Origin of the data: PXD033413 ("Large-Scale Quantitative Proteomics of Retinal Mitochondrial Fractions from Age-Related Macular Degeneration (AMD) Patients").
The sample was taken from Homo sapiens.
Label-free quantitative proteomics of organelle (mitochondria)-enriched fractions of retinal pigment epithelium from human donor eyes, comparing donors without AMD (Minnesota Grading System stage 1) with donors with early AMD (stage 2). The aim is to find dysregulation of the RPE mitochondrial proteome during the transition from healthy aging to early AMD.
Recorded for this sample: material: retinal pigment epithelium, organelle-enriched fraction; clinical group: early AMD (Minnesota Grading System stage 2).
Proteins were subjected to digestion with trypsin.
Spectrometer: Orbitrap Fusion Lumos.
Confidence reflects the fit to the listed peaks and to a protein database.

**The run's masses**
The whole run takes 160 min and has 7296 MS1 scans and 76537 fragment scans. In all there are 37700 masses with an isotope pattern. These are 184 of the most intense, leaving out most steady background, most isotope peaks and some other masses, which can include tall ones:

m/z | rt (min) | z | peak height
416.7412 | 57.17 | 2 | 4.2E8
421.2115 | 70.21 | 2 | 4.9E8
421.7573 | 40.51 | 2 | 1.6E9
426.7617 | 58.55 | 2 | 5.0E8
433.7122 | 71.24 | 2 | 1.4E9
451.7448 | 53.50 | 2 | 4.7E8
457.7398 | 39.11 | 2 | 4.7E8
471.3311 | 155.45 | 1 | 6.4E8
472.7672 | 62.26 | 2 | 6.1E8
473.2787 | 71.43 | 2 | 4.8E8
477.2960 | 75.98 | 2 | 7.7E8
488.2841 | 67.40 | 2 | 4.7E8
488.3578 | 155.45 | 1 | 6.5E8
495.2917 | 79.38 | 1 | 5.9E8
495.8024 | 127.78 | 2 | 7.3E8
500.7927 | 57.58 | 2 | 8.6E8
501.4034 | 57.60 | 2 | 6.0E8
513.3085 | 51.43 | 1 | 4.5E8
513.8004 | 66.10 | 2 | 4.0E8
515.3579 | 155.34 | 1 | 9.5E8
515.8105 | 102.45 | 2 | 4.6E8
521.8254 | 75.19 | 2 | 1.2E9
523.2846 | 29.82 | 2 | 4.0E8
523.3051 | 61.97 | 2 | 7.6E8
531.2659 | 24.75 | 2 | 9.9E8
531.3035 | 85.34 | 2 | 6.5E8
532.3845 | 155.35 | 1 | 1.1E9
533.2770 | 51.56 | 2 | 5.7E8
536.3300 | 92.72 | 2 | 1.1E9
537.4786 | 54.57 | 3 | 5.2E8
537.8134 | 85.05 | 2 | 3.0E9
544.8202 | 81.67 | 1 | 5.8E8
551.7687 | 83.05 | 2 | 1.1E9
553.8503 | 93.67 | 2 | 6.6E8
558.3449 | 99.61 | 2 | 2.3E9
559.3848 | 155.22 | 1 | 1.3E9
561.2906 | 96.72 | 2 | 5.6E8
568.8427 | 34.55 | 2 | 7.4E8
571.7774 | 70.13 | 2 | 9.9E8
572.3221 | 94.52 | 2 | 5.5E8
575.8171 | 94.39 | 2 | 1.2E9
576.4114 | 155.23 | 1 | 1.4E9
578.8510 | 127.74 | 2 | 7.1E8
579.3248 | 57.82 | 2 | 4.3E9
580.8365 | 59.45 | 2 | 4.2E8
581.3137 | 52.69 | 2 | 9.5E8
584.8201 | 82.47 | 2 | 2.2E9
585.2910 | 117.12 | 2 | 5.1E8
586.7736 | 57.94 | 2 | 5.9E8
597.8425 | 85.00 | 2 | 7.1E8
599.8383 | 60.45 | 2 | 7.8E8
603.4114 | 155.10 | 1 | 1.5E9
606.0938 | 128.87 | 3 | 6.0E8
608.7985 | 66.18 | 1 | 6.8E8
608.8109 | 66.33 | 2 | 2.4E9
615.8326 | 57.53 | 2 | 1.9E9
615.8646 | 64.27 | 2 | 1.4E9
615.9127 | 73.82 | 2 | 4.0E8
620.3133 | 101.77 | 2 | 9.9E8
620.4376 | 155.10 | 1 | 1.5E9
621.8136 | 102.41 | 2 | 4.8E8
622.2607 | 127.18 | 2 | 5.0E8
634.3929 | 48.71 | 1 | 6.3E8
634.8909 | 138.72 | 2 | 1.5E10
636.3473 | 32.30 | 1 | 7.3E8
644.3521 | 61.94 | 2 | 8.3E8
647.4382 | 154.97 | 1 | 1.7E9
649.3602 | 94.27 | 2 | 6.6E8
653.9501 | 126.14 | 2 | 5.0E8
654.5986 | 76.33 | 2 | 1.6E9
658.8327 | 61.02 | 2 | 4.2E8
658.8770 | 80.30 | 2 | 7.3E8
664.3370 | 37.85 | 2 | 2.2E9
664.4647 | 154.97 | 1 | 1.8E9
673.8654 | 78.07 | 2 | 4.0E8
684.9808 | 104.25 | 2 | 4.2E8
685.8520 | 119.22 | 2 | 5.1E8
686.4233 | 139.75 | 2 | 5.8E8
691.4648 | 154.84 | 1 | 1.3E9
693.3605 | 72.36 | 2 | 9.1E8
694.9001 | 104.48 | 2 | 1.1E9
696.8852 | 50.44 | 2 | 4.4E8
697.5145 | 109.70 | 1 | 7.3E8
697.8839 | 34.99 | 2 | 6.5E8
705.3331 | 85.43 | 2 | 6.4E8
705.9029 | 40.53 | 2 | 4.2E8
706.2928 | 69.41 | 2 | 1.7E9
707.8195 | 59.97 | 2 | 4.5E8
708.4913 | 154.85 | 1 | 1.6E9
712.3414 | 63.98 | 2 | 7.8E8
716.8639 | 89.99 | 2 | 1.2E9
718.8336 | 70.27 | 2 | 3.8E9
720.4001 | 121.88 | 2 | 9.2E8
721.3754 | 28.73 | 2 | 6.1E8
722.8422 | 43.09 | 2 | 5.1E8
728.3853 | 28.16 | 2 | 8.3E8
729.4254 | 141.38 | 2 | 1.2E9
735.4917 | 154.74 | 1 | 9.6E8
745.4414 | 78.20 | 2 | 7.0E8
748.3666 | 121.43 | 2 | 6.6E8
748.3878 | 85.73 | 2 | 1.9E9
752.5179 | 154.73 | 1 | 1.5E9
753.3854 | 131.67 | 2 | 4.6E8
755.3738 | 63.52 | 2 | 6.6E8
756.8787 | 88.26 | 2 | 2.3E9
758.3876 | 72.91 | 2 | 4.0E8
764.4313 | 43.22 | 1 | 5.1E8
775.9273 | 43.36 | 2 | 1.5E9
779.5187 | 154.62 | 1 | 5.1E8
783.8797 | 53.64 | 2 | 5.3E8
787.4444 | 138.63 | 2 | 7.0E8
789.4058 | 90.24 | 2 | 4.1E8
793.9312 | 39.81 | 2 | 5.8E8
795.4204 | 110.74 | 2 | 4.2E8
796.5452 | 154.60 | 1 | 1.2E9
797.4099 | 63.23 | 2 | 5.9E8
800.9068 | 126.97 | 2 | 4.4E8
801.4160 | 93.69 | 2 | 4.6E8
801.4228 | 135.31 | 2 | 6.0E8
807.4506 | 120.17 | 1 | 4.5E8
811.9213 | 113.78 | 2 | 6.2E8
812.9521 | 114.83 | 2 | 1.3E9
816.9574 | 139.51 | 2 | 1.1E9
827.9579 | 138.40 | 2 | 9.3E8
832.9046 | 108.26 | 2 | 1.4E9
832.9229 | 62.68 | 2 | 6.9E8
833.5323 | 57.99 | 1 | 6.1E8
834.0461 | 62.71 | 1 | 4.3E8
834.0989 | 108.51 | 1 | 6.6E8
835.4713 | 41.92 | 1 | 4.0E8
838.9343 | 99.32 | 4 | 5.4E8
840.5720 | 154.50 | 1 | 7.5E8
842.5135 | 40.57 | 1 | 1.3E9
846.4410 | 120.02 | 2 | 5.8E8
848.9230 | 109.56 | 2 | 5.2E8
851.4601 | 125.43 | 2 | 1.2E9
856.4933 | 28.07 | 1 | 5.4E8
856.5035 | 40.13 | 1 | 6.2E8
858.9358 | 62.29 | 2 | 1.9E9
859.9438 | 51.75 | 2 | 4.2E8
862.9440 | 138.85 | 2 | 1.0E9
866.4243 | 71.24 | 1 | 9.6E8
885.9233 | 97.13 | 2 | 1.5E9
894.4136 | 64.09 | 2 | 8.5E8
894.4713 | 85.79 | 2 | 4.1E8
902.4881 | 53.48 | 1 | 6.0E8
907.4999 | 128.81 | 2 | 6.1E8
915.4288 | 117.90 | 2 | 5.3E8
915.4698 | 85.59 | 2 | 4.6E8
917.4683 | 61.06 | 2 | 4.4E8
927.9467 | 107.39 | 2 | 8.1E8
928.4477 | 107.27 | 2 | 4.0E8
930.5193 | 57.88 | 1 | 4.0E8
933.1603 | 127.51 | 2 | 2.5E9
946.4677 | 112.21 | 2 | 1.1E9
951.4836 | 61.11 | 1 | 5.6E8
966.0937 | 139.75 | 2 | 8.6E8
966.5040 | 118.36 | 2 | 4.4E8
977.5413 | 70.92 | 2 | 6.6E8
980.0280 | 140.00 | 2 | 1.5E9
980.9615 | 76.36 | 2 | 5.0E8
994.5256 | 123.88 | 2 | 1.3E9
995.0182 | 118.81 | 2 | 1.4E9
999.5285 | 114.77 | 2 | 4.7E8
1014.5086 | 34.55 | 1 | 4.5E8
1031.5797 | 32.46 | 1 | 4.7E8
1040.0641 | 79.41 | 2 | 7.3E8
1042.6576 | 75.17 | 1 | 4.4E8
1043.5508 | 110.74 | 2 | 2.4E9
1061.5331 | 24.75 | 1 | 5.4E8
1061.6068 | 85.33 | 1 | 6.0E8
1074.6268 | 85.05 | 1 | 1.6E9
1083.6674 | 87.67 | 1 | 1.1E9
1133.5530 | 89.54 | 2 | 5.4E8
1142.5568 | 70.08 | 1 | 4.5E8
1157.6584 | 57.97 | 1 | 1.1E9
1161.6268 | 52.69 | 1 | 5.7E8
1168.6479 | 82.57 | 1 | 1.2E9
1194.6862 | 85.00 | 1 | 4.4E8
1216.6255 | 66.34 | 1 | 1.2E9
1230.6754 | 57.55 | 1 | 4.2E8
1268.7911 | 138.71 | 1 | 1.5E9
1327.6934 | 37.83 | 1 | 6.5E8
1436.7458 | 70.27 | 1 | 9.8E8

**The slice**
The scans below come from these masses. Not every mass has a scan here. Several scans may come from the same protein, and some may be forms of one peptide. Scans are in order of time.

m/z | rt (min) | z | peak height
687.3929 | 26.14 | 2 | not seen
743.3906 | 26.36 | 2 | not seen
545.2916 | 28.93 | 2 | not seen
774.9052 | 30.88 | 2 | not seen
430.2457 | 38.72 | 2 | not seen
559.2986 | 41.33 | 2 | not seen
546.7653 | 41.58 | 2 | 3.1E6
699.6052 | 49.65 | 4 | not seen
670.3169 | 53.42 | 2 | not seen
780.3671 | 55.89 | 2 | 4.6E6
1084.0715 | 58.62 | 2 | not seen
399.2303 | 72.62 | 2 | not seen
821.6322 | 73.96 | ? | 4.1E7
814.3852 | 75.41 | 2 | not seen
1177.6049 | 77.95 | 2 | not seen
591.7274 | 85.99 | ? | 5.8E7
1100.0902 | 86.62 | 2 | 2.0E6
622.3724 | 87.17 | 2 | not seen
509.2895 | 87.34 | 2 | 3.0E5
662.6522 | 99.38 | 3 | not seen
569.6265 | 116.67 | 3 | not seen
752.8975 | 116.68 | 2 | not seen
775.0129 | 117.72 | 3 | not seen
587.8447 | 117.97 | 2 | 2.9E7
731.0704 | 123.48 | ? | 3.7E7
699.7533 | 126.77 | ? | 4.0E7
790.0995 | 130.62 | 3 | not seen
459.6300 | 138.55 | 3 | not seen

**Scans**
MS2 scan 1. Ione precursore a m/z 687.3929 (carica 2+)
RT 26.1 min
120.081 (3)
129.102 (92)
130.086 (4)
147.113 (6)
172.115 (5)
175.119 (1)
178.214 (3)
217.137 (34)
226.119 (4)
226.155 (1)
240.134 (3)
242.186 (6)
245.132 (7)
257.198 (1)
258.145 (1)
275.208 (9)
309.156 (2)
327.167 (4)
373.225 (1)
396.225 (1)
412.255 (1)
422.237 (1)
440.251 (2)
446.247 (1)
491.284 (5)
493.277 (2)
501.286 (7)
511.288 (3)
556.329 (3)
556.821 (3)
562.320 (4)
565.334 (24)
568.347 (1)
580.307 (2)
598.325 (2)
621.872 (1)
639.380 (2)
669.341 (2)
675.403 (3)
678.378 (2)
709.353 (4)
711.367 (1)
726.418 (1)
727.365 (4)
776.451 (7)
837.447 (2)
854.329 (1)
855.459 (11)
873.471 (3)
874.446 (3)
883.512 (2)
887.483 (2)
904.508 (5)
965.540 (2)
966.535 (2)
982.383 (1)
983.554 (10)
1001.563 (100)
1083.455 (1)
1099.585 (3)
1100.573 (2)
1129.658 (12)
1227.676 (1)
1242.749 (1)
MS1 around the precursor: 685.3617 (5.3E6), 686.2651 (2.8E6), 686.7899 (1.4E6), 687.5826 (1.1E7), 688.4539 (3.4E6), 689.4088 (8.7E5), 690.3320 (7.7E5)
Peak labels: y1 at 147.113; y2 at 275.208; y4 at 491.284; y5 at 562.320; y6 at 675.403; y7 at 776.451; y8 at 904.508; y9 at 1001.563; y9 2+ at 501.286; y10 at 1129.658; y10 2+ at 565.334; y11 at 1242.749; y11 2+ at 621.872; b2 at 245.132; b3 at 373.225; b8 at 883.512; b10 at 1099.585; b11 at 1227.676; y1-H2O at 129.102; y1-NH3 at 130.086; y2-H2O at 257.198; y8-NH3 at 887.483; y9-H2O at 983.554; y10-H2O 2+ at 556.329; y10-NH3 2+ at 556.821; a2 at 217.137; int(PQ) at 226.119; int(KP) at 226.155; int(EK-H2O) at 240.134; int(IK) at 242.186; int(EK) at 258.145; int(PQT-H2O) at 309.156; int(PQT) at 327.167; int(PQTL) at 440.251; int(PQTLA) at 511.288
Potential peptides:
1. MIKPQTLASEKK: 99%
From: Peroxiredoxin-like 2A (PRXL2A, Q9BRX8)

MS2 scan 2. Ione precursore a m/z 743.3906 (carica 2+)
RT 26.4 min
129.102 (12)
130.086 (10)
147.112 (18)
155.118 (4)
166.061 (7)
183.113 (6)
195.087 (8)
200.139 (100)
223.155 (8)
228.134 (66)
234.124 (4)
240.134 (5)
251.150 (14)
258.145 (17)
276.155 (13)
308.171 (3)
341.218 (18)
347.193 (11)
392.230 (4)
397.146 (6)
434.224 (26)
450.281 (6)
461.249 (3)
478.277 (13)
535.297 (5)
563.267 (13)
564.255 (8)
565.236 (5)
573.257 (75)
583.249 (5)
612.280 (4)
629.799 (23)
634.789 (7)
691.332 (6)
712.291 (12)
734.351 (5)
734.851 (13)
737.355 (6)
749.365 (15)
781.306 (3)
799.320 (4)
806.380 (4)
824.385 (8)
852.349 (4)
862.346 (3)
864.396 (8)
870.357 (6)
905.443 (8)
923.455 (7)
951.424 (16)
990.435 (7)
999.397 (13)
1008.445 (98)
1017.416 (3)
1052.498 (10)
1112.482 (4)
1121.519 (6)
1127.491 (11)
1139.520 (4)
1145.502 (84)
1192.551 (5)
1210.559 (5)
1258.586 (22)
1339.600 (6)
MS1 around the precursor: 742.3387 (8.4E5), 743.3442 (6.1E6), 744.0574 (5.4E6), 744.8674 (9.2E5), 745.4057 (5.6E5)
Peak labels: y1 at 147.112; y2 at 276.155; y3 at 347.193; y4 at 434.224; b2 at 228.134; b3 at 341.218; b4 at 478.277; b5 at 535.297; b7 at 737.355; b8 at 824.385; b9 at 923.455; y1-H2O at 129.102; y1-NH3 at 130.086; y2-H2O at 258.145; b4-NH3 at 461.249; b8-H2O at 806.380; b9-H2O at 905.443; a2 at 200.139; a4 at 450.281; int(IHG) at 308.171; int(HGSD) at 397.146
Potential peptides:
1. NIIHGSDSVKSAEK selected as M+1: 99%
From: Isoform 3 of Nucleoside diphosphate kinase B (NME2, P22392-2) (or a close relative)

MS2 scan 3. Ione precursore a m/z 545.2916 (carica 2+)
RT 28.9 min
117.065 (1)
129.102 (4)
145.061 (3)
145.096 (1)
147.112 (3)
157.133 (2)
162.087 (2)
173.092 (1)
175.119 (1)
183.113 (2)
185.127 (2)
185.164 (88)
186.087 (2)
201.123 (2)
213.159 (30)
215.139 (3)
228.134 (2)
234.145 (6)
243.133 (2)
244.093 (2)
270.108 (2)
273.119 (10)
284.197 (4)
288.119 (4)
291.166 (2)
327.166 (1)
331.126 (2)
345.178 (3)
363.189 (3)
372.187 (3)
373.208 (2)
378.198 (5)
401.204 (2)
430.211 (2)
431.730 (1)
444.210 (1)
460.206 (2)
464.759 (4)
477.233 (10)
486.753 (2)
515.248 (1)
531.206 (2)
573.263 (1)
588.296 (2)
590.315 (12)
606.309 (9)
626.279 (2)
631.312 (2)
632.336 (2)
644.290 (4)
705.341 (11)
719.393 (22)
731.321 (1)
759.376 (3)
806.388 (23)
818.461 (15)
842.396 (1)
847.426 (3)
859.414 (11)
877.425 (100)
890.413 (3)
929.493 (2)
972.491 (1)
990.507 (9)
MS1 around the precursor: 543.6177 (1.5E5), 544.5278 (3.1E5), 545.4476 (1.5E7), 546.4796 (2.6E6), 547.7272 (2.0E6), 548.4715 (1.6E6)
Peak labels: y1 at 147.112; y2 at 234.145; y3 at 363.189; y4 at 477.233; y5 at 590.315; y6 at 705.341; y7 at 806.388; y8 at 877.425; y9 at 990.507; b2 at 213.159; b3 at 284.197; y1-H2O at 129.102; y3-H2O at 345.178; y4-NH3 at 460.206; y8-H2O at 859.414; y8-H2O 2+ at 430.211; y9-H2O at 972.491; y9-H2O 2+ at 486.753; a2 at 185.164; int(AT-CO) at 145.096; int(IA-CO) at 157.133; int(AT) at 173.092; int(IA) at 185.127; int(IN) at 228.134; int(NE) at 244.093; int(ATD-H2O) at 270.108; int(ATD) at 288.119; int(NES) at 331.126; int(IATD) at 401.204; int(TDIN) at 444.210
Potential peptides:
1. VIATDINESK: 99%
From: Dehydrogenase/reductase SDR family member 6 (BDH2, Q9BUT1)
Likely also present: SGQVLEVSGSK (2+, m/z 545.79): b2 at 145.061; b3 at 273.119; y3 at 291.166; b4 at 372.187; y4 at 378.198; y6 at 606.309; y7 at 719.393; y8 at 818.461

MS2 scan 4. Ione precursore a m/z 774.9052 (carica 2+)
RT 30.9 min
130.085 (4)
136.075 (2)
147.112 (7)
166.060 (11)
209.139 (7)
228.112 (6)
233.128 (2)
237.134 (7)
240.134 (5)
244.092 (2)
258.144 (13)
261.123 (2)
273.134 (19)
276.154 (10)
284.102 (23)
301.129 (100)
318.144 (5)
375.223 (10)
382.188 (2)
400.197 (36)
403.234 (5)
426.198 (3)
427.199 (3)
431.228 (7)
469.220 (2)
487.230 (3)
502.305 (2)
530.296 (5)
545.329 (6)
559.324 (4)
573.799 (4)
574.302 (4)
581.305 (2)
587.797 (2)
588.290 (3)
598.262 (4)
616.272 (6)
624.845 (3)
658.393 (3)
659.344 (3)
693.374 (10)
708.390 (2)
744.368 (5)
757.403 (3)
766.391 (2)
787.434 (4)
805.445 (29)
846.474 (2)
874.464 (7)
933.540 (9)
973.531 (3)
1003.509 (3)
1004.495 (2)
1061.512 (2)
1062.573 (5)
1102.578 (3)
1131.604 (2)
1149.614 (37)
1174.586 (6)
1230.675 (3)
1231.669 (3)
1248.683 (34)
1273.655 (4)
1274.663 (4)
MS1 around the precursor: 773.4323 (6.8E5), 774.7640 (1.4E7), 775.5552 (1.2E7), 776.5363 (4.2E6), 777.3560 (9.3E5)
Peak labels: y1 at 147.112; y2 at 276.154; y3 at 375.223; y5 at 545.329; y6 at 708.390; y7 at 805.445; y8 at 933.540; y9 at 1062.573; y10 at 1149.614; y11 at 1248.683; y11 2+ at 624.845; y12 2+ at 693.374; b2 at 301.129; b3 at 400.197; b4 at 487.230; b5 at 616.272; b6 at 744.368; b9 at 1061.512; b10 at 1174.586; b10 2+ at 587.797; b11 at 1273.655; y1-NH3 at 130.085; y2-H2O at 258.144; y7-H2O at 787.434; y10-H2O at 1131.604; y11-H2O at 1230.675; b3-H2O at 382.188; b4-H2O at 469.220; b5-H2O at 598.262; a2 at 273.134; precursor-NH3 2+ at 766.391; int(HV-CO) at 209.139; int(PY-CO) at 233.128; int(HV) at 237.134; int(PY) at 261.123; int(PYG) at 318.144; int(PYGI) at 431.228; int(PYGIV) at 530.296; immonium Y at 136.075; y11-H2O isotope at 1231.669; b11 isotope at 1274.663
Potential peptides:
1. YHVSEKPYGIVEK: 99%
From: NADH dehydrogenase [ubiquinone] 1 beta subcomplex subunit 6 (NDUFB6, O95139)

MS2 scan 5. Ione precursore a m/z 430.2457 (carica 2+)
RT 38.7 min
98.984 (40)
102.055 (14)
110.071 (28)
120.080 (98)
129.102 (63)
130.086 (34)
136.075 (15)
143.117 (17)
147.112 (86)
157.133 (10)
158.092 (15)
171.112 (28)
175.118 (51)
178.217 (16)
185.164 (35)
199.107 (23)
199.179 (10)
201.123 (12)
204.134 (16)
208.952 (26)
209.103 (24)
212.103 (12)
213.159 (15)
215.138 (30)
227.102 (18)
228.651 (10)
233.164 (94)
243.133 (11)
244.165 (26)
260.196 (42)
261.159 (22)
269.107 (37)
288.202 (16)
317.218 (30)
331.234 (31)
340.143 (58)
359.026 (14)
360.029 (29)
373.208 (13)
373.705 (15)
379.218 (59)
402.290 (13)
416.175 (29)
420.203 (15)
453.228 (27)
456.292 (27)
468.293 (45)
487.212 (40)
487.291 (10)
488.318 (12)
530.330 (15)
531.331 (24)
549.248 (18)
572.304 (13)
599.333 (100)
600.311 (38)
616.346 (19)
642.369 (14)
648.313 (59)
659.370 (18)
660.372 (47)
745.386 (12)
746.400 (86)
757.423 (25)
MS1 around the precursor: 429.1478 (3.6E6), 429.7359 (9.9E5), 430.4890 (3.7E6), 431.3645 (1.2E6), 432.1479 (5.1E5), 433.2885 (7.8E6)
Peak labels: y1 at 147.112; y2 at 260.196; y3 at 331.234; y4 at 468.293; y5 at 599.333; y6 at 746.400; y6 2+ at 373.705; b2 at 261.159; y1-H2O at 129.102; y1-NH3 at 130.086; a2 at 233.164; int(MHA) at 340.143; int(FMH) at 416.175; int(MHAL) at 453.228; int(FMHA) at 487.212; immonium H at 110.071; immonium F at 120.080
Potential peptides:
1. LFMHALK: 99%
From: Protein adenylyltransferase FICD (FICD, Q9BVA6)

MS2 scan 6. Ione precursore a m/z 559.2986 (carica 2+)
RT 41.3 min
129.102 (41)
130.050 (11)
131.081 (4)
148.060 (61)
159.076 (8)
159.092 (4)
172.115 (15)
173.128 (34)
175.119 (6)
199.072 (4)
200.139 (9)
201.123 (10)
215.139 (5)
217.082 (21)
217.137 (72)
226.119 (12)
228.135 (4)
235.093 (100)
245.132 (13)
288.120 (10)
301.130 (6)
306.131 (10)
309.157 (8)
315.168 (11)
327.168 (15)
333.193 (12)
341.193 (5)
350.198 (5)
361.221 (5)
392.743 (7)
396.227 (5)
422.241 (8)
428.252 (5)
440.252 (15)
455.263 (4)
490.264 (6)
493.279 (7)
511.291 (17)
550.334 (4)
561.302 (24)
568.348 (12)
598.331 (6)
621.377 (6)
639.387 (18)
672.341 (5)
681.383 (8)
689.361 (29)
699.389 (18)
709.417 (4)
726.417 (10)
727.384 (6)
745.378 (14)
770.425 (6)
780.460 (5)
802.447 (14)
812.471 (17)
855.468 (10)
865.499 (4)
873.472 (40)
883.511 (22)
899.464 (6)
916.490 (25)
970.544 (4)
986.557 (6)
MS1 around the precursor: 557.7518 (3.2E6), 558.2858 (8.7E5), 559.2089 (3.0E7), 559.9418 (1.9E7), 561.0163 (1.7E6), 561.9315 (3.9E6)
Against scan 1, the neutral mass is about 256.19 Da lighter. Recurring here: that scan's b2 and b8. Shifted by that mass: that scan's y4 to 235.093 (y2 here), y5 to 306.131 (y3 here), y9 to 745.378 (y7 here), y10 to 873.472 (y8 here), y11 to 986.557 (y9 here).
Peak labels: y1 at 148.060; y2 at 235.093; y3 at 306.131; y7 at 745.378; y8 at 873.472; y9 at 986.557; b2 at 245.132; b6 at 699.389; b6 2+ at 350.198; b7 at 812.471; b8 at 883.511; b9 at 970.544; y1-H2O at 130.050; y2-H2O at 217.082; y3-H2O at 288.120; y8-H2O at 855.468; b6-H2O at 681.383; b6-H2O 2+ at 341.193; b8-H2O at 865.499; a2 at 217.137; int(AS-CO) at 131.081; int(AS) at 159.076; int(TL) at 215.139; int(PQ) at 226.119; int(PQT-H2O) at 309.157; int(PQT) at 327.168; int(PQTL) at 440.252; int(KPQT) at 455.263; int(PQTLA) at 511.291
Potential peptides:
1. MIKPQTLASE: 99%
From: Peroxiredoxin-like 2A (PRXL2A, Q9BRX8)

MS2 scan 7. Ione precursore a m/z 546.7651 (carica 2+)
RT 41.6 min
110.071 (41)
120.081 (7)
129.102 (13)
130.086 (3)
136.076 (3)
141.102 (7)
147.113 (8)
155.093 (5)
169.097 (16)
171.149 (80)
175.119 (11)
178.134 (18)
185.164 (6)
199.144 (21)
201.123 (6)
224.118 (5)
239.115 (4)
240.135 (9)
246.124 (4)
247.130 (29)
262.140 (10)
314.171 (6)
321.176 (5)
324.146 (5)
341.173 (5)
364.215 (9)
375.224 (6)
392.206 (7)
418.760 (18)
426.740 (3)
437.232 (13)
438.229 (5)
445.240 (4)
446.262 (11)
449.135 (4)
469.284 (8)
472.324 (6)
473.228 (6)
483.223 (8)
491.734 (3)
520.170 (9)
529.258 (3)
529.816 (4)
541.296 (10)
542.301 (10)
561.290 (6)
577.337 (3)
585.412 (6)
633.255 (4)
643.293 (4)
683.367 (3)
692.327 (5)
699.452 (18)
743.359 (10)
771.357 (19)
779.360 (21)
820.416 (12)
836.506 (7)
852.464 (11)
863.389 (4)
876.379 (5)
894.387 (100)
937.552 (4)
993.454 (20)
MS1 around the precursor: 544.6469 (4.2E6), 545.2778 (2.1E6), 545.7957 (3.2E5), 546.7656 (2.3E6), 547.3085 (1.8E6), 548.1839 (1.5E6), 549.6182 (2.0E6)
Peak labels: y1 at 147.113; y2 at 262.140; y3 at 375.224; y4 at 446.262; y5 at 561.290; y6 at 692.327; y7 at 779.360; y8 at 894.387; y9 at 993.454; b2 at 199.144; b3 at 314.171; y1-H2O at 129.102; y1-NH3 at 130.086; y8-H2O at 876.379; a2 at 171.149; int(DSMD) at 449.135
Potential peptides:
1. VVDSMDALDK: 99%
From: Large ribosomal subunit protein uL29m (MRPL47, Q9HD33)
Likely also present: GVTHNIALLR (2+, m/z 547.33): y1 at 175.119; y4 at 472.324; y5 at 585.412; y6 at 699.452; y7 at 836.506; y8 at 937.552

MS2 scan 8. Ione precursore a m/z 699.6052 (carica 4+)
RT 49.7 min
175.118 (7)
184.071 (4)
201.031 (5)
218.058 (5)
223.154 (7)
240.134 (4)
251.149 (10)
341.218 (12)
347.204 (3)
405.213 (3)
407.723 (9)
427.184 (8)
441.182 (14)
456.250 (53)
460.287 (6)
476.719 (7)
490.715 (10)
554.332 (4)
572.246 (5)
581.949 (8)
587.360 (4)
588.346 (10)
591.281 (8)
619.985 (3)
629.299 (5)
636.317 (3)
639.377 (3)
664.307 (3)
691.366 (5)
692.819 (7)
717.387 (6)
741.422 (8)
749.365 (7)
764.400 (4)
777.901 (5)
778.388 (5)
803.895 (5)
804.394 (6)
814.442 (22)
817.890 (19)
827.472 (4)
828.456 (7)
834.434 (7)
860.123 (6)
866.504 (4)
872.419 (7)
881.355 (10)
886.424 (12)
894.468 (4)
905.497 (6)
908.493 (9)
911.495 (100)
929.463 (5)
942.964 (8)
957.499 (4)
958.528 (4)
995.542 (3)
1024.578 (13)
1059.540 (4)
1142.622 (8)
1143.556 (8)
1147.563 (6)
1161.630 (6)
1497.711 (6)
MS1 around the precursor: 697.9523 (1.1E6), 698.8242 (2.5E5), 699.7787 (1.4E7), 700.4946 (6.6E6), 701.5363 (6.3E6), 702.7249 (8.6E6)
Peak labels: y1 at 175.118; y3 at 347.204; y4 at 460.287; y5 at 588.346; y6 at 717.387; y7 at 814.442; y7 2+ at 407.723; y8 at 911.495; y8 2+ at 456.250; y9 at 1024.578; y10 at 1161.630; y15 2+ at 908.493; y22 3+ at 860.123; b2 at 218.058; b8 at 881.355; b8 2+ at 441.182; b9 2+ at 490.715; b10 2+ at 572.246; b12 2+ at 692.819; b13 at 1497.711; b13 2+ at 749.365; b14 2+ at 817.890; b15 2+ at 886.424; b15 3+ at 591.281; b16 2+ at 942.964; y8-NH3 at 894.468; int(LH-CO) at 223.154; int(LH) at 251.149; int(YLQ) at 405.213
Potential peptides:
1. GC[+57.0215]GPEKDHVYLQLHHLPPEQLATR: 99%
From: Succinate dehydrogenase [ubiquinone] flavoprotein subunit, mitochondrial (SDHA, P31040)

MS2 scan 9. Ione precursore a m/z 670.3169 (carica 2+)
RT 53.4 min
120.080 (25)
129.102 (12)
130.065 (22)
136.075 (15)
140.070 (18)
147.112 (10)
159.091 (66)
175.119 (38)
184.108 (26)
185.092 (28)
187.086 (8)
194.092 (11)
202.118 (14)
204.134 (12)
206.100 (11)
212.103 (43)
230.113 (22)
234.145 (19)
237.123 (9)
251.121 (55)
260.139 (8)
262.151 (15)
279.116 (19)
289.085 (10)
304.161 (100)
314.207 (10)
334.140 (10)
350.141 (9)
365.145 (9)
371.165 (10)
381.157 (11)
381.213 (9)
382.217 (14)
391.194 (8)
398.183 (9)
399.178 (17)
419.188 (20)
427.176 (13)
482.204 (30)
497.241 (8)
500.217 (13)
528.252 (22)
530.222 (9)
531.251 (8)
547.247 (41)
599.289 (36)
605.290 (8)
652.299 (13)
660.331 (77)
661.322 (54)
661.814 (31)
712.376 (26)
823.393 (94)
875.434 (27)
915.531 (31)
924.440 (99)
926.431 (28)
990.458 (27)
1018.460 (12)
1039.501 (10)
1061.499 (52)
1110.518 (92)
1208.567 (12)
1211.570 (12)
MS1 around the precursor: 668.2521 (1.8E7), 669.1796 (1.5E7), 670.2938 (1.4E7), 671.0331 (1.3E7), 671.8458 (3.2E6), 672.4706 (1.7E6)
Peak labels: y1 at 175.119; y2 at 304.161; y3 at 419.188; y4 at 547.247; y5 at 660.331; y6 at 823.393; y7 at 924.440; y8 at 1110.518; y9 at 1211.570; b2 at 230.113; y4-NH3 at 530.222; b2-H2O at 212.103; b3-H2O at 398.183; b4-NH3 at 500.217; b8-H2O at 1018.460; a2 at 202.118; immonium Y at 136.075; immonium W at 159.091
Potential peptides:
1. QTWTYLQDER: 99%
From: Lanosterol synthase (LSS, P48449)

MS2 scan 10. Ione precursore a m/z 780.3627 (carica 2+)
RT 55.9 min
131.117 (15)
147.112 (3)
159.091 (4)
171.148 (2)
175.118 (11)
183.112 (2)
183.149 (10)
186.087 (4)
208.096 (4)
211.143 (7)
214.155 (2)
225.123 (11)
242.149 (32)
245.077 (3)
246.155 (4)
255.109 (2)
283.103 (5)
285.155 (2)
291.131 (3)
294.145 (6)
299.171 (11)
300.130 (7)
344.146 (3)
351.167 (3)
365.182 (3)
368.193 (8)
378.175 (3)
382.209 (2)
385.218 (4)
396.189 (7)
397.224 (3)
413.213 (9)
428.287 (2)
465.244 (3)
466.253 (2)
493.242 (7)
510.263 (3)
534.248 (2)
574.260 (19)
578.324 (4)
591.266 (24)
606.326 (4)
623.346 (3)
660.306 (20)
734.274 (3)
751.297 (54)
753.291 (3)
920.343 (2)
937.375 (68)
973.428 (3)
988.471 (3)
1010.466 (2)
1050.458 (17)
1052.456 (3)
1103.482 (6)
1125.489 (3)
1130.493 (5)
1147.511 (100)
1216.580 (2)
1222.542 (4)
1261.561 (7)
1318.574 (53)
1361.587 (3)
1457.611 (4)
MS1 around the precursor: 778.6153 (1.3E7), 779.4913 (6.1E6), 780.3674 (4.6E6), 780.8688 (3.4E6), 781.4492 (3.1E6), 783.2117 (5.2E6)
Peak labels: y1 at 175.118; y2 at 246.155; y4 at 534.248; y5 at 591.266; y6 at 751.297; y7 at 937.375; y8 at 1050.458; y9 at 1147.511; y9 2+ at 574.260; y10 at 1261.561; y11 at 1318.574; b2 at 242.149; b3 at 299.171; b4 at 413.213; b5 at 510.263; b6 at 623.346; y6-NH3 at 734.274; y7-NH3 at 920.343; y9-NH3 at 1130.493; b2-NH3 at 225.123; b4-NH3 at 396.189; b5-NH3 at 493.242; b6-NH3 at 606.326; a2 at 214.155; a4 at 385.218; int(PL-CO) at 183.149; int(QG) at 186.087; int(PL) at 211.143; int(QGN) at 300.130; int(GNPL) at 382.209; int(PLW) at 397.224; immonium W at 159.091
Potential peptides:
1. LQGNPLWC[+57.0215]GC[+57.0215]QAR: 99%
From: Chondroadherin-like protein (CHADL, Q6NUI6)

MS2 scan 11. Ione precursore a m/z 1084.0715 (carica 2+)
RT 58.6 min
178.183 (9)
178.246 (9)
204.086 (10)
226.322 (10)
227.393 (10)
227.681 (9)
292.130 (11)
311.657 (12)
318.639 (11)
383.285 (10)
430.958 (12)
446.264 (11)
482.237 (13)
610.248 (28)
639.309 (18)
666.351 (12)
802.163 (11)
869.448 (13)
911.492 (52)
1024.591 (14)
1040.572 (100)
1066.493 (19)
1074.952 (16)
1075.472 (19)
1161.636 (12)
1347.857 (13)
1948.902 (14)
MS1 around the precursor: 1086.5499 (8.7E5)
Compared with scan 8, this peptide measures about 628.26 Da lighter. The peaks in common include that scan's y8, y9 and y10. Moved by the same mass: that scan's b13 to 869.448 (b7 here).
Peak labels: y8 at 911.492; y9 at 1024.591; y10 at 1161.636; b7 at 869.448
Potential peptides:
1. DHVYLQLHHLPPEQLATR: 60%
2. another sequence or form: 40%
From: Succinate dehydrogenase [ubiquinone] flavoprotein subunit, mitochondrial (SDHA, P31040), if the peptide is right

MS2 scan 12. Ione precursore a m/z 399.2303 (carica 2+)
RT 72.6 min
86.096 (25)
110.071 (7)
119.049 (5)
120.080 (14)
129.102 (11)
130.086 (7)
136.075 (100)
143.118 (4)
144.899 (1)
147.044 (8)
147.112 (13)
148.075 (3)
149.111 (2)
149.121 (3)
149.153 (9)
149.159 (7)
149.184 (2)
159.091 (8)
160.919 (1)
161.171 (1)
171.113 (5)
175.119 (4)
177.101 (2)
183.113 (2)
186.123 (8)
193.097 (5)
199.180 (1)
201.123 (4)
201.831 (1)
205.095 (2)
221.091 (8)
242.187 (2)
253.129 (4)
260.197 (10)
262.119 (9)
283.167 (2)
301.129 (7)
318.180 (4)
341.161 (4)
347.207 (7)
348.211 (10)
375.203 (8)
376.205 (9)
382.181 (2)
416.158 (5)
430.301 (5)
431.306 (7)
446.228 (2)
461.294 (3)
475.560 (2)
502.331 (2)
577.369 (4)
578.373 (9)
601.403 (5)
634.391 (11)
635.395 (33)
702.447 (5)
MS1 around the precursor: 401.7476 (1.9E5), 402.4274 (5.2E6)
Peak labels: none made
Potential peptides: unknown

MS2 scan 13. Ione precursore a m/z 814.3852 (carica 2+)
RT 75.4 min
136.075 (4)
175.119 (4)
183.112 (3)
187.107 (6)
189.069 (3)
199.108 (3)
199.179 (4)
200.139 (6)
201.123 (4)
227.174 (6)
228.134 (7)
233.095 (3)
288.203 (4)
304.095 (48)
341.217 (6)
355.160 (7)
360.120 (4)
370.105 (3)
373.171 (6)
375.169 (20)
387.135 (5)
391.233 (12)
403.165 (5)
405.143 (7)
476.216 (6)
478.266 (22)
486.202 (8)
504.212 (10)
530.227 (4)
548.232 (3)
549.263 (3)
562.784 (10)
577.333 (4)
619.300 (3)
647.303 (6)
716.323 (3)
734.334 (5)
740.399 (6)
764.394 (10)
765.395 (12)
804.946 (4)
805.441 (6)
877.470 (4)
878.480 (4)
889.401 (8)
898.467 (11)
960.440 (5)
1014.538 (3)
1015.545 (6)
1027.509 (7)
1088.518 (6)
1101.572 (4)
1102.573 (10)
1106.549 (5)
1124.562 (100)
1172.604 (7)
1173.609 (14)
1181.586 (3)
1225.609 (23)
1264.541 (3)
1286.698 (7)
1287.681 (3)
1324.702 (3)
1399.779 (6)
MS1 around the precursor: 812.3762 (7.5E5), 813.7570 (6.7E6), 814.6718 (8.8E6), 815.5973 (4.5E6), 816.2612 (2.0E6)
Peak labels: y3 at 391.233; y4 at 478.266; y5 at 577.333; y6 at 740.399; y8 at 898.467; y9 at 1027.509; y10 at 1124.562; y10 2+ at 562.784; y11 at 1225.609; b2 at 189.069; b3 at 304.095; b4 at 403.165; b5 at 504.212; y10-H2O at 1106.549; b5-H2O at 486.202; a4 at 375.169; a5 at 476.216; int(VT-H2O) at 183.112; int(VS) at 187.107; int(TP) at 199.108; int(VT) at 201.123; int(GDVT) at 373.171; int(PEGTY) at 548.232; int(PEGTYV) at 647.303; immonium Y at 136.075
Potential peptides:
1. MGDVTPEGTYVSPFK: 99%
From: Peroxisomal acyl-coenzyme A oxidase 3 (ACOX3, O15254)
Likely also present: QVLIASHLPSYELR (2+, m/z 813.45): y1 at 175.119; b2 at 228.134; y2 at 288.203; b3 at 341.217; y6 at 764.394; y8 at 1014.538; y9 at 1101.572; y10 at 1172.604

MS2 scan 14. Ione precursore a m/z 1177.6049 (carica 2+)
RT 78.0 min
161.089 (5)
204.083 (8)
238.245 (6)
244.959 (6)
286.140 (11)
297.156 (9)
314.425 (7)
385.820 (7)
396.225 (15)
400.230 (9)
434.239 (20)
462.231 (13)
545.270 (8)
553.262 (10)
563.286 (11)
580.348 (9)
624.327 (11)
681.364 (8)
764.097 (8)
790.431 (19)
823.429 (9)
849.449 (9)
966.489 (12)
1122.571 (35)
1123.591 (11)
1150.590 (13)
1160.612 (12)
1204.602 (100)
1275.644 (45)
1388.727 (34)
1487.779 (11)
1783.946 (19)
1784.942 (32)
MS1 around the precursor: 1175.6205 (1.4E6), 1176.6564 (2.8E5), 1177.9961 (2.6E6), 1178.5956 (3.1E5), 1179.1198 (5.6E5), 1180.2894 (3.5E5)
Peak labels: y8 at 790.431; y12 at 1204.602; y13 at 1275.644; y14 at 1388.727; y18 at 1783.946; b3 at 286.140; b10 at 966.489; b6-H2O at 553.262; int(PAQ) at 297.156; int(PAQV) at 396.225; int(PAQVIA) at 580.348; y18 isotope at 1784.942
Potential peptides:
1. GLDPSTPAQVIAPSETPSSSSVVK: 90%
From: Phosphatidate phosphatase LPIN1 (LPIN1, Q14693)

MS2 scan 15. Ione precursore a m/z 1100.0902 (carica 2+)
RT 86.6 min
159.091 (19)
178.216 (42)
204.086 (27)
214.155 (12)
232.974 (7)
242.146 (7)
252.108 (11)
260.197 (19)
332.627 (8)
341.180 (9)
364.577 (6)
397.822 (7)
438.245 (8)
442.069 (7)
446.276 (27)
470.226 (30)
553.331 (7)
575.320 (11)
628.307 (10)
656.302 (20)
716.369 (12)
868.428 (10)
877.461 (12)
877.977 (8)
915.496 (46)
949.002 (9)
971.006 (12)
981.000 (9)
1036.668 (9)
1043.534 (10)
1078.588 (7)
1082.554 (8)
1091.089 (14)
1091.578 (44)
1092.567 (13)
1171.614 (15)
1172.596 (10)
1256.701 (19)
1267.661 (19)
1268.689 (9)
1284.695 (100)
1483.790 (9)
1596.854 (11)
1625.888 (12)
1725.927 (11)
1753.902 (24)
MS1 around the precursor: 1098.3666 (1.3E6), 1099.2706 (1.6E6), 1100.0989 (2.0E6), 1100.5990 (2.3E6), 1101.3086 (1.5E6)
Peak labels: y2 at 260.197; y3 at 446.276; y4 at 575.320; y8 at 915.496; b2 at 242.146; b7 at 716.369; b12 at 1171.614; b13 at 1284.695; b18 at 1753.902; b18 2+ at 877.461; y12-NH3 at 1268.689; y19-NH3 2+ at 971.006; b13-NH3 at 1267.661; a2 at 214.155; a13 at 1256.701; precursor-H2O 2+ at 1091.089; precursor-NH3 2+ at 1091.578; int(PSGV) at 341.180; int(PSGVE) at 470.226; int(PSGVEW) at 656.302; immonium W at 159.091
Potential peptides:
1. QLSSSGRPTASVIPSGVEWIK: 90%
From: Sulfide:quinone oxidoreductase, mitochondrial (SQOR, Q9Y6N5)

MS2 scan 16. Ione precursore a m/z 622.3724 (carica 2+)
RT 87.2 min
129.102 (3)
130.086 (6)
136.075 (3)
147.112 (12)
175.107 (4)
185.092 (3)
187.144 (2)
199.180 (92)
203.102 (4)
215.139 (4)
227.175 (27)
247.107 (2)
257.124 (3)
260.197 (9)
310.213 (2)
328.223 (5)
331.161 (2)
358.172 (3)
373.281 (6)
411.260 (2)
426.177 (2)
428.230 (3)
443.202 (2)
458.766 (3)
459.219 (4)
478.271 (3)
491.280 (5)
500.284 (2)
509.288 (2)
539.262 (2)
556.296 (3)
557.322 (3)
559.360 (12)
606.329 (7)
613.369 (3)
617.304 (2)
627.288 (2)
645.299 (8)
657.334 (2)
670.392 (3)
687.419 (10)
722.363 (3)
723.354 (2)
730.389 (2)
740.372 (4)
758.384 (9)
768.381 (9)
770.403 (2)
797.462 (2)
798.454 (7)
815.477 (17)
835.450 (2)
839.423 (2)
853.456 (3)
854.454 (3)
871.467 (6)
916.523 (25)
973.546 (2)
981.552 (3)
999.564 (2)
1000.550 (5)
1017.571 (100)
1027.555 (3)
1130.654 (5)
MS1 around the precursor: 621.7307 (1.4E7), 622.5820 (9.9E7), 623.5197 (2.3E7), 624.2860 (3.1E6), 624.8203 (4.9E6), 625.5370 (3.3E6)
Peak labels: y1 at 147.112; y2 at 260.197; y3 at 373.281; y4 at 559.360; y5 at 687.419; y6 at 815.477; y7 at 916.523; y7 2+ at 458.766; y8 at 1017.571; y8 2+ at 509.288; y9 at 1130.654; b2 at 227.175; b3 at 328.223; b7 at 871.467; y1-H2O at 129.102; y1-NH3 at 130.086; y5-NH3 at 670.392; y6-NH3 at 798.454; y8-H2O at 999.564; y8-NH3 at 1000.550; y8-H2O 2+ at 500.284; b3-H2O at 310.213; b4-H2O at 411.260; b7-H2O at 853.456; a2 at 199.180; precursor-H2O 2+ at 613.369; int(TT-CO) at 175.107; int(TT-H2O) at 185.092; int(IT-CO) at 187.144; int(TT) at 203.102; int(IT) at 215.139; int(QQ) at 257.124; int(TTQ) at 331.161; int(TQQ) at 358.172; int(QWL) at 428.230; int(QQW) at 443.202; int(TTQQ) at 459.219; b7-H2O isotope at 854.454
Potential peptides:
1. LITTQQWLIK: 99%
From: ATP synthase F(0) complex subunit a (MT-ATP6, P00846)

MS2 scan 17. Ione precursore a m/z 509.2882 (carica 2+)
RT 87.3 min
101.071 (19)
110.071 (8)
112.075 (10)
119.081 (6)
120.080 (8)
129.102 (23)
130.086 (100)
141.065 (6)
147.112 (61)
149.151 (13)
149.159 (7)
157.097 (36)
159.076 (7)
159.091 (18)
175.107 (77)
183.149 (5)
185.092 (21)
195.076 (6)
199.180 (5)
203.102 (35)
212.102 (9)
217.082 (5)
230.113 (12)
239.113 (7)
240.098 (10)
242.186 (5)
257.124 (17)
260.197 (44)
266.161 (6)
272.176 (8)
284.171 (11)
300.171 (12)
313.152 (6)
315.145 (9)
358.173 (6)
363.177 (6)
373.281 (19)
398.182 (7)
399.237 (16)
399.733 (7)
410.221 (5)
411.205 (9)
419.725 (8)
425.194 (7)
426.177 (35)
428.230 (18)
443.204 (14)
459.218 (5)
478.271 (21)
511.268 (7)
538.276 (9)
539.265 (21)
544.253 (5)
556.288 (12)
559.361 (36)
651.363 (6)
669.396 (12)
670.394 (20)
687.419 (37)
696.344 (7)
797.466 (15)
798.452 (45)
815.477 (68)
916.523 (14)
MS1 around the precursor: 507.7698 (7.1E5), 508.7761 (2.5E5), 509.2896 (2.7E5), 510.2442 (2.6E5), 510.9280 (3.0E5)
Against scan 16, this peptide measures about 226.17 Da lighter. The peaks in common include scan 16's y1, y2, y3, y4, y5, y6 and y7.
Peak labels: y1 at 147.112; y2 at 260.197; y3 at 373.281; y4 at 559.361; y5 at 687.419; y6 at 815.477; y7 at 916.523; b2 at 203.102; b4 at 459.218; y1-H2O at 129.102; y1-NH3 at 130.086; y2-H2O at 242.186; y5-NH3 at 670.394; y6-NH3 at 798.452; y6-NH3 2+ at 399.733; b2-H2O at 185.092; b3-H2O at 313.152; a2 at 175.107; int(TQ-H2O) at 212.102; int(TQ) at 230.113; int(QQ) at 257.124; int(WL-CO) at 272.176; int(WL) at 300.171; int(QW) at 315.145; int(TQQ) at 358.173; int(QWL) at 428.230; int(QQW) at 443.204; int(TQQW) at 544.253; int(QQWL) at 556.288; immonium Q at 101.071; immonium W at 159.091
Potential peptides:
1. TTQQWLIK: 99%
From: ATP synthase F(0) complex subunit a (MT-ATP6, P00846)

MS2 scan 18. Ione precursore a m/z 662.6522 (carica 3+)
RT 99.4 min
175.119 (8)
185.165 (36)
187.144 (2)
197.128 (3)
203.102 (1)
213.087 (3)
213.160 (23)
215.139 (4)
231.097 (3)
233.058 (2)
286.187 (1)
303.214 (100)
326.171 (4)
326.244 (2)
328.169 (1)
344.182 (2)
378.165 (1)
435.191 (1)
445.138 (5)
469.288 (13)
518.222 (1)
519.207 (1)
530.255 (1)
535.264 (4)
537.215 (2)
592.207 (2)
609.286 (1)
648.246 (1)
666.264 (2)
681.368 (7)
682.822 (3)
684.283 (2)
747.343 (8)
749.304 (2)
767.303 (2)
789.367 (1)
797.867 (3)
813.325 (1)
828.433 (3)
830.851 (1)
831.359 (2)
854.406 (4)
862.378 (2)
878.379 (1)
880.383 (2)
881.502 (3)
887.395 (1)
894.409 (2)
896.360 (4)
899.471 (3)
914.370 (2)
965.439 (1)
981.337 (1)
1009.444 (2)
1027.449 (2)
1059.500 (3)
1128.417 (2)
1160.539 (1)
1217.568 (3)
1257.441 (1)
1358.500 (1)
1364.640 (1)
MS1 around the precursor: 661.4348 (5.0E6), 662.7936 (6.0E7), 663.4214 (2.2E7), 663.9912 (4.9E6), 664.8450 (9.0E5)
Peak labels: y1 at 175.119; y4 at 535.264; b12 at 1217.568; b13 at 1364.640; b5-H2O at 530.255
Potential peptides:
1. EGVYVMVGADVPFSSC[+57.0215]LR: 30%
2. IVLRSDSSSC[+57.0215]LDSSQFGK: 30%
3. another sequence or form: 40%
Different peptides fit this precursor.
From: Epsilon-sarcoglycan (SGCE, O43556), if the peptide is right

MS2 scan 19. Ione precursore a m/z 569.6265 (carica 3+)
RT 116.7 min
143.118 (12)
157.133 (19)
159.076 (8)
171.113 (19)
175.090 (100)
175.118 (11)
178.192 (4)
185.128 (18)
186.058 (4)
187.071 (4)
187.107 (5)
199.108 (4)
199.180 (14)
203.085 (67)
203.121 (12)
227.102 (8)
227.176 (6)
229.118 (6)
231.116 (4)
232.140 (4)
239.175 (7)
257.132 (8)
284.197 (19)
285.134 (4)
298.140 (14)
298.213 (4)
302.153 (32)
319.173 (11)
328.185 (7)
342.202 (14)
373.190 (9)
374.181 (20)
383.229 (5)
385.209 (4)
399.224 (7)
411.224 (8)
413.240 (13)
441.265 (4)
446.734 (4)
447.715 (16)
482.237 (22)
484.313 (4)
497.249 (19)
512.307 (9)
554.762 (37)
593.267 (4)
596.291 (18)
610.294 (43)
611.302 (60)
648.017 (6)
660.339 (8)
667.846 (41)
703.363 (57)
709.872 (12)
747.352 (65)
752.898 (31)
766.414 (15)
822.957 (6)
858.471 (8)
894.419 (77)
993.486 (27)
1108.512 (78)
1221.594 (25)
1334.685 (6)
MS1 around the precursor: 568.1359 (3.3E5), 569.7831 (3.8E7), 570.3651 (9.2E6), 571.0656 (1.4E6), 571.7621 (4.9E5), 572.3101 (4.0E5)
Peak labels: y1 at 175.118; y2 at 232.140; y3 at 319.173; y4 at 482.237; y5 at 610.294; y6 at 747.352; y6 2+ at 374.181; y7 at 894.419; y7 2+ at 447.715; y8 at 993.486; y8 2+ at 497.249; y9 at 1108.512; y9 2+ at 554.762; y10 at 1221.594; y10 2+ at 611.302; y11 at 1334.685; y11 2+ at 667.846; y12 2+ at 703.363; y13 2+ at 752.898; b2 at 203.085; b3 at 302.153; b4 at 373.190; y5-NH3 at 593.267; a2 at 175.090; int(VA-CO) at 143.118; int(AL-CO) at 157.133; int(VA) at 171.113; int(AL) at 185.128; int(LI-CO) at 199.180; int(MV-CO) at 203.121; int(LI) at 227.176; int(ID) at 229.118; int(MV) at 231.116; int(VAL) at 284.197; int(FH) at 285.134; int(ALI) at 298.213; int(IDV) at 328.185; int(LID) at 342.202; int(ALID) at 413.240
Potential peptides:
1. AMVALIDVFHQYSGR: 99%
From: Protein S100-B (S100B, P04271)

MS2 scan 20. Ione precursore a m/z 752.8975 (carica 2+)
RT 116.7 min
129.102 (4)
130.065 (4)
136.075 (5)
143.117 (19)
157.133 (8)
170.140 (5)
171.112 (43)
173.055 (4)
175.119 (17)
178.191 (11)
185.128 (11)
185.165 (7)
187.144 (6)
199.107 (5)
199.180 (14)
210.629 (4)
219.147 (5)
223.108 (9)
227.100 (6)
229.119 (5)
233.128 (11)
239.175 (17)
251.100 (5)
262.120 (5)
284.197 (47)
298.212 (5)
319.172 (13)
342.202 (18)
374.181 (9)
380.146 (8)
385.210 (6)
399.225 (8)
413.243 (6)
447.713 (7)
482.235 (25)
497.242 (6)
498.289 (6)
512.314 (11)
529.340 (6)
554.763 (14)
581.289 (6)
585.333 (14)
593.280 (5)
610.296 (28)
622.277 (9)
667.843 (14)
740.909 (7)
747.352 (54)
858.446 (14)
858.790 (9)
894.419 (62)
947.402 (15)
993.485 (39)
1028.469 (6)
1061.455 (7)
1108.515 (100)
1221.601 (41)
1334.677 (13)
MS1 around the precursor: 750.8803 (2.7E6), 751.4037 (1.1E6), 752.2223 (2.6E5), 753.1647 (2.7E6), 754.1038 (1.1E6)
Compared with scan 19, the neutral mass is about 202.08 Da lighter. Recurring here: scan 19's y7 2+, y8, y8 2+, y9, y9 2+, y10, y11 and y11 2+. Shifted by that mass: that scan's b4 to 171.112 (b2 here).
Peak labels: y1 at 175.119; y3 at 319.172; y4 at 482.235; y5 at 610.296; y6 at 747.352; y6 2+ at 374.181; y7 at 894.419; y7 2+ at 447.713; y8 at 993.485; y8 2+ at 497.242; y9 at 1108.515; y9 2+ at 554.763; y10 at 1221.601; y11 at 1334.677; y11 2+ at 667.843; b2 at 171.112; b3 at 284.197; b5 at 512.314; a2 at 143.117; int(AL-CO) at 157.133; int(AL) at 185.128; int(YS-CO) at 223.108; int(ID) at 229.119; int(YS) at 251.100; int(ALI) at 298.212; int(LID) at 342.202; immonium Y at 136.075
Potential peptides:
1. VALIDVFHQYSGR: 99%
From: Protein S100-B (S100B, P04271)

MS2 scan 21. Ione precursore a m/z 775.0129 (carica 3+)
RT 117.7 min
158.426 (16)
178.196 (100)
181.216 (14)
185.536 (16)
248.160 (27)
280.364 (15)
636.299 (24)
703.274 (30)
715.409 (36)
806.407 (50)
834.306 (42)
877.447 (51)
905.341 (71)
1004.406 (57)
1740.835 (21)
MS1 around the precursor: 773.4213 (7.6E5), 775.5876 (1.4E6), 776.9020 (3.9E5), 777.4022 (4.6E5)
Peak labels: y2 at 248.160; y6 at 636.299; y8 at 806.407; y9 at 877.447; b5 at 703.274; b6 at 834.306; b7 at 905.341; b8 at 1004.406
Potential peptides:
1. C[+57.0215]FFHQ[-17.0265]MAVEQGQAGLAAMDTK: 35%
2. another sequence or form: 65%
From: Proline dehydrogenase 1, mitochondrial (PRODH, O43272), if the peptide is right

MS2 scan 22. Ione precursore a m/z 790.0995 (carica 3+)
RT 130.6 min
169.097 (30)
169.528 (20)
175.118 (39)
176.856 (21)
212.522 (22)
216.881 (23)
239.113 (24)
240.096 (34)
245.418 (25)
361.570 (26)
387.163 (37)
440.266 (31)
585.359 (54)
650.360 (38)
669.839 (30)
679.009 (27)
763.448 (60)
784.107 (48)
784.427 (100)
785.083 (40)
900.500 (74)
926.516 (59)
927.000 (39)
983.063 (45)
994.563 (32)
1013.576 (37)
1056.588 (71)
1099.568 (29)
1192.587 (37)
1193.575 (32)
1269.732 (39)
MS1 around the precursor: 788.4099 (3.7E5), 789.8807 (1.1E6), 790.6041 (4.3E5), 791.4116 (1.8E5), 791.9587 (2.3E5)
Peak labels: y1 at 175.118; y5 at 650.360; y6 at 763.448; y7 at 900.500; y8 at 1013.576; y15 2+ at 926.516; y16 2+ at 983.063; y17 2+ at 1056.588; b9 at 1099.568; b2-H2O at 239.113; b2-NH3 at 240.096; b3-NH3 at 387.163; b11-NH3 2+ at 669.839; precursor-H2O 3+ at 784.107; precursor-NH3 3+ at 784.427
Potential peptides:
1. QQFLTLRPDQQLHIFNTLR: 99%
From: Phosphatidate cytidylyltransferase 2 (CDS2, O95674)

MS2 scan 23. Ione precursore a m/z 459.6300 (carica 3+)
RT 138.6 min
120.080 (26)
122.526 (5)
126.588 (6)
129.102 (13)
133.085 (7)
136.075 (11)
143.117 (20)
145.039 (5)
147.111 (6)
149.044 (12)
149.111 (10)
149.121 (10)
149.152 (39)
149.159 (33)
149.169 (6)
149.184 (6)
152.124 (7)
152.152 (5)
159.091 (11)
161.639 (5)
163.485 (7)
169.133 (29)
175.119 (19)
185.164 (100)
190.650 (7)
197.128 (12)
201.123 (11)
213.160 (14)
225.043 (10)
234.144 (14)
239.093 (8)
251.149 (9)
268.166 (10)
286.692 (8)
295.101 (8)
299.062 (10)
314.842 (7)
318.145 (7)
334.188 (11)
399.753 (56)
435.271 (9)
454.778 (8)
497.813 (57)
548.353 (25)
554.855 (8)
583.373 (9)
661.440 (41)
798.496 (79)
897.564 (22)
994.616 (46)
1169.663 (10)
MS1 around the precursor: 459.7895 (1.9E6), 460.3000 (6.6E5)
Peak labels: y1 at 175.119; y3 at 435.271; y4 at 548.353; y5 at 661.440; y6 at 798.496; y6 2+ at 399.753; y7 at 897.564; y8 at 994.616; y8 2+ at 497.813; b2 at 213.160; a2 at 185.164; int(PV-CO) at 169.133; int(PV) at 197.128; int(HL) at 251.149; int(GLP) at 268.166; int(PVH) at 334.188; immonium F at 120.080
Potential peptides:
1. LVGLPVHLLFLR: 99%
From: Uncharacterized protein C6orf136 (C6orf136, Q5SQH8)

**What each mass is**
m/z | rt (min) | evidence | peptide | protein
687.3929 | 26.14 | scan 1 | MIKPQTLASEKK | PRXL2A
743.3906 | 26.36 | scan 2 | NIIHGSDSVKSAEK selected as M+1 | NME2 (or a close relative)
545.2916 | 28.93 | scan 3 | VIATDINESK | BDH2
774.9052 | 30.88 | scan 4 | YHVSEKPYGIVEK | NDUFB6
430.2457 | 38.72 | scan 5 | LFMHALK | FICD
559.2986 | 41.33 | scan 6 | MIKPQTLASE | PRXL2A
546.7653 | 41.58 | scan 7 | VVDSMDALDK | MRPL47
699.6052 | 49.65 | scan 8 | GC[+57.0215]GPEKDHVYLQLHHLPPEQLATR | SDHA
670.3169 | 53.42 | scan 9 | QTWTYLQDER | LSS
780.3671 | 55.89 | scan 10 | LQGNPLWC[+57.0215]GC[+57.0215]QAR | CHADL
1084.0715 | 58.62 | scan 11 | DHVYLQLHHLPPEQLATR (uncertain) | SDHA, if the peptide is right
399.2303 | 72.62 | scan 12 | unlabelled | -
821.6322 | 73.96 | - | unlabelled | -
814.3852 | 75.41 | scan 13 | MGDVTPEGTYVSPFK | ACOX3
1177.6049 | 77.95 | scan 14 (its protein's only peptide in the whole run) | GLDPSTPAQVIAPSETPSSSSVVK | LPIN1 (rests on one peptide)
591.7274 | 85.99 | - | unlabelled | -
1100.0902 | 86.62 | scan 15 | QLSSSGRPTASVIPSGVEWIK | SQOR
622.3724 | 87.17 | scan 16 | LITTQQWLIK | MT-ATP6
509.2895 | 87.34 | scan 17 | TTQQWLIK | MT-ATP6
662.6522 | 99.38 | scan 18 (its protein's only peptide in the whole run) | EGVYVMVGADVPFSSC[+57.0215]LR (only a guess) | SGCE, if the peptide is right (rests on one peptide)
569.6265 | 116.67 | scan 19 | AMVALIDVFHQYSGR | S100B
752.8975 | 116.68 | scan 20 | VALIDVFHQYSGR | S100B
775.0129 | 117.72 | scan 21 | C[+57.0215]FFHQ[-17.0265]MAVEQGQAGLAAMDTK (only a guess) | PRODH, if the peptide is right
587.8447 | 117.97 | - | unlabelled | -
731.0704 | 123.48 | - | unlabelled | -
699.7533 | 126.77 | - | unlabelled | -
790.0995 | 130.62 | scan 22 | QQFLTLRPDQQLHIFNTLR | CDS2
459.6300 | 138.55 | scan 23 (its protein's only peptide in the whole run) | LVGLPVHLLFLR | C6orf136 (rests on one peptide)

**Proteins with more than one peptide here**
- Scans 1 and 6: 2 peptides of Peroxiredoxin-like 2A (PRXL2A, Q9BRX8). These scans cover residues 218-229 of its 229 residues.
- Scans 16 and 17: 2 peptides of ATP synthase F(0) complex subunit a (MT-ATP6, P00846). These scans cover residues 42-51 of its 226 residues.
- Scans 19 and 20: 2 peptides of Protein S100-B (S100B, P04271). These scans cover residues 7-21 of its 92 residues.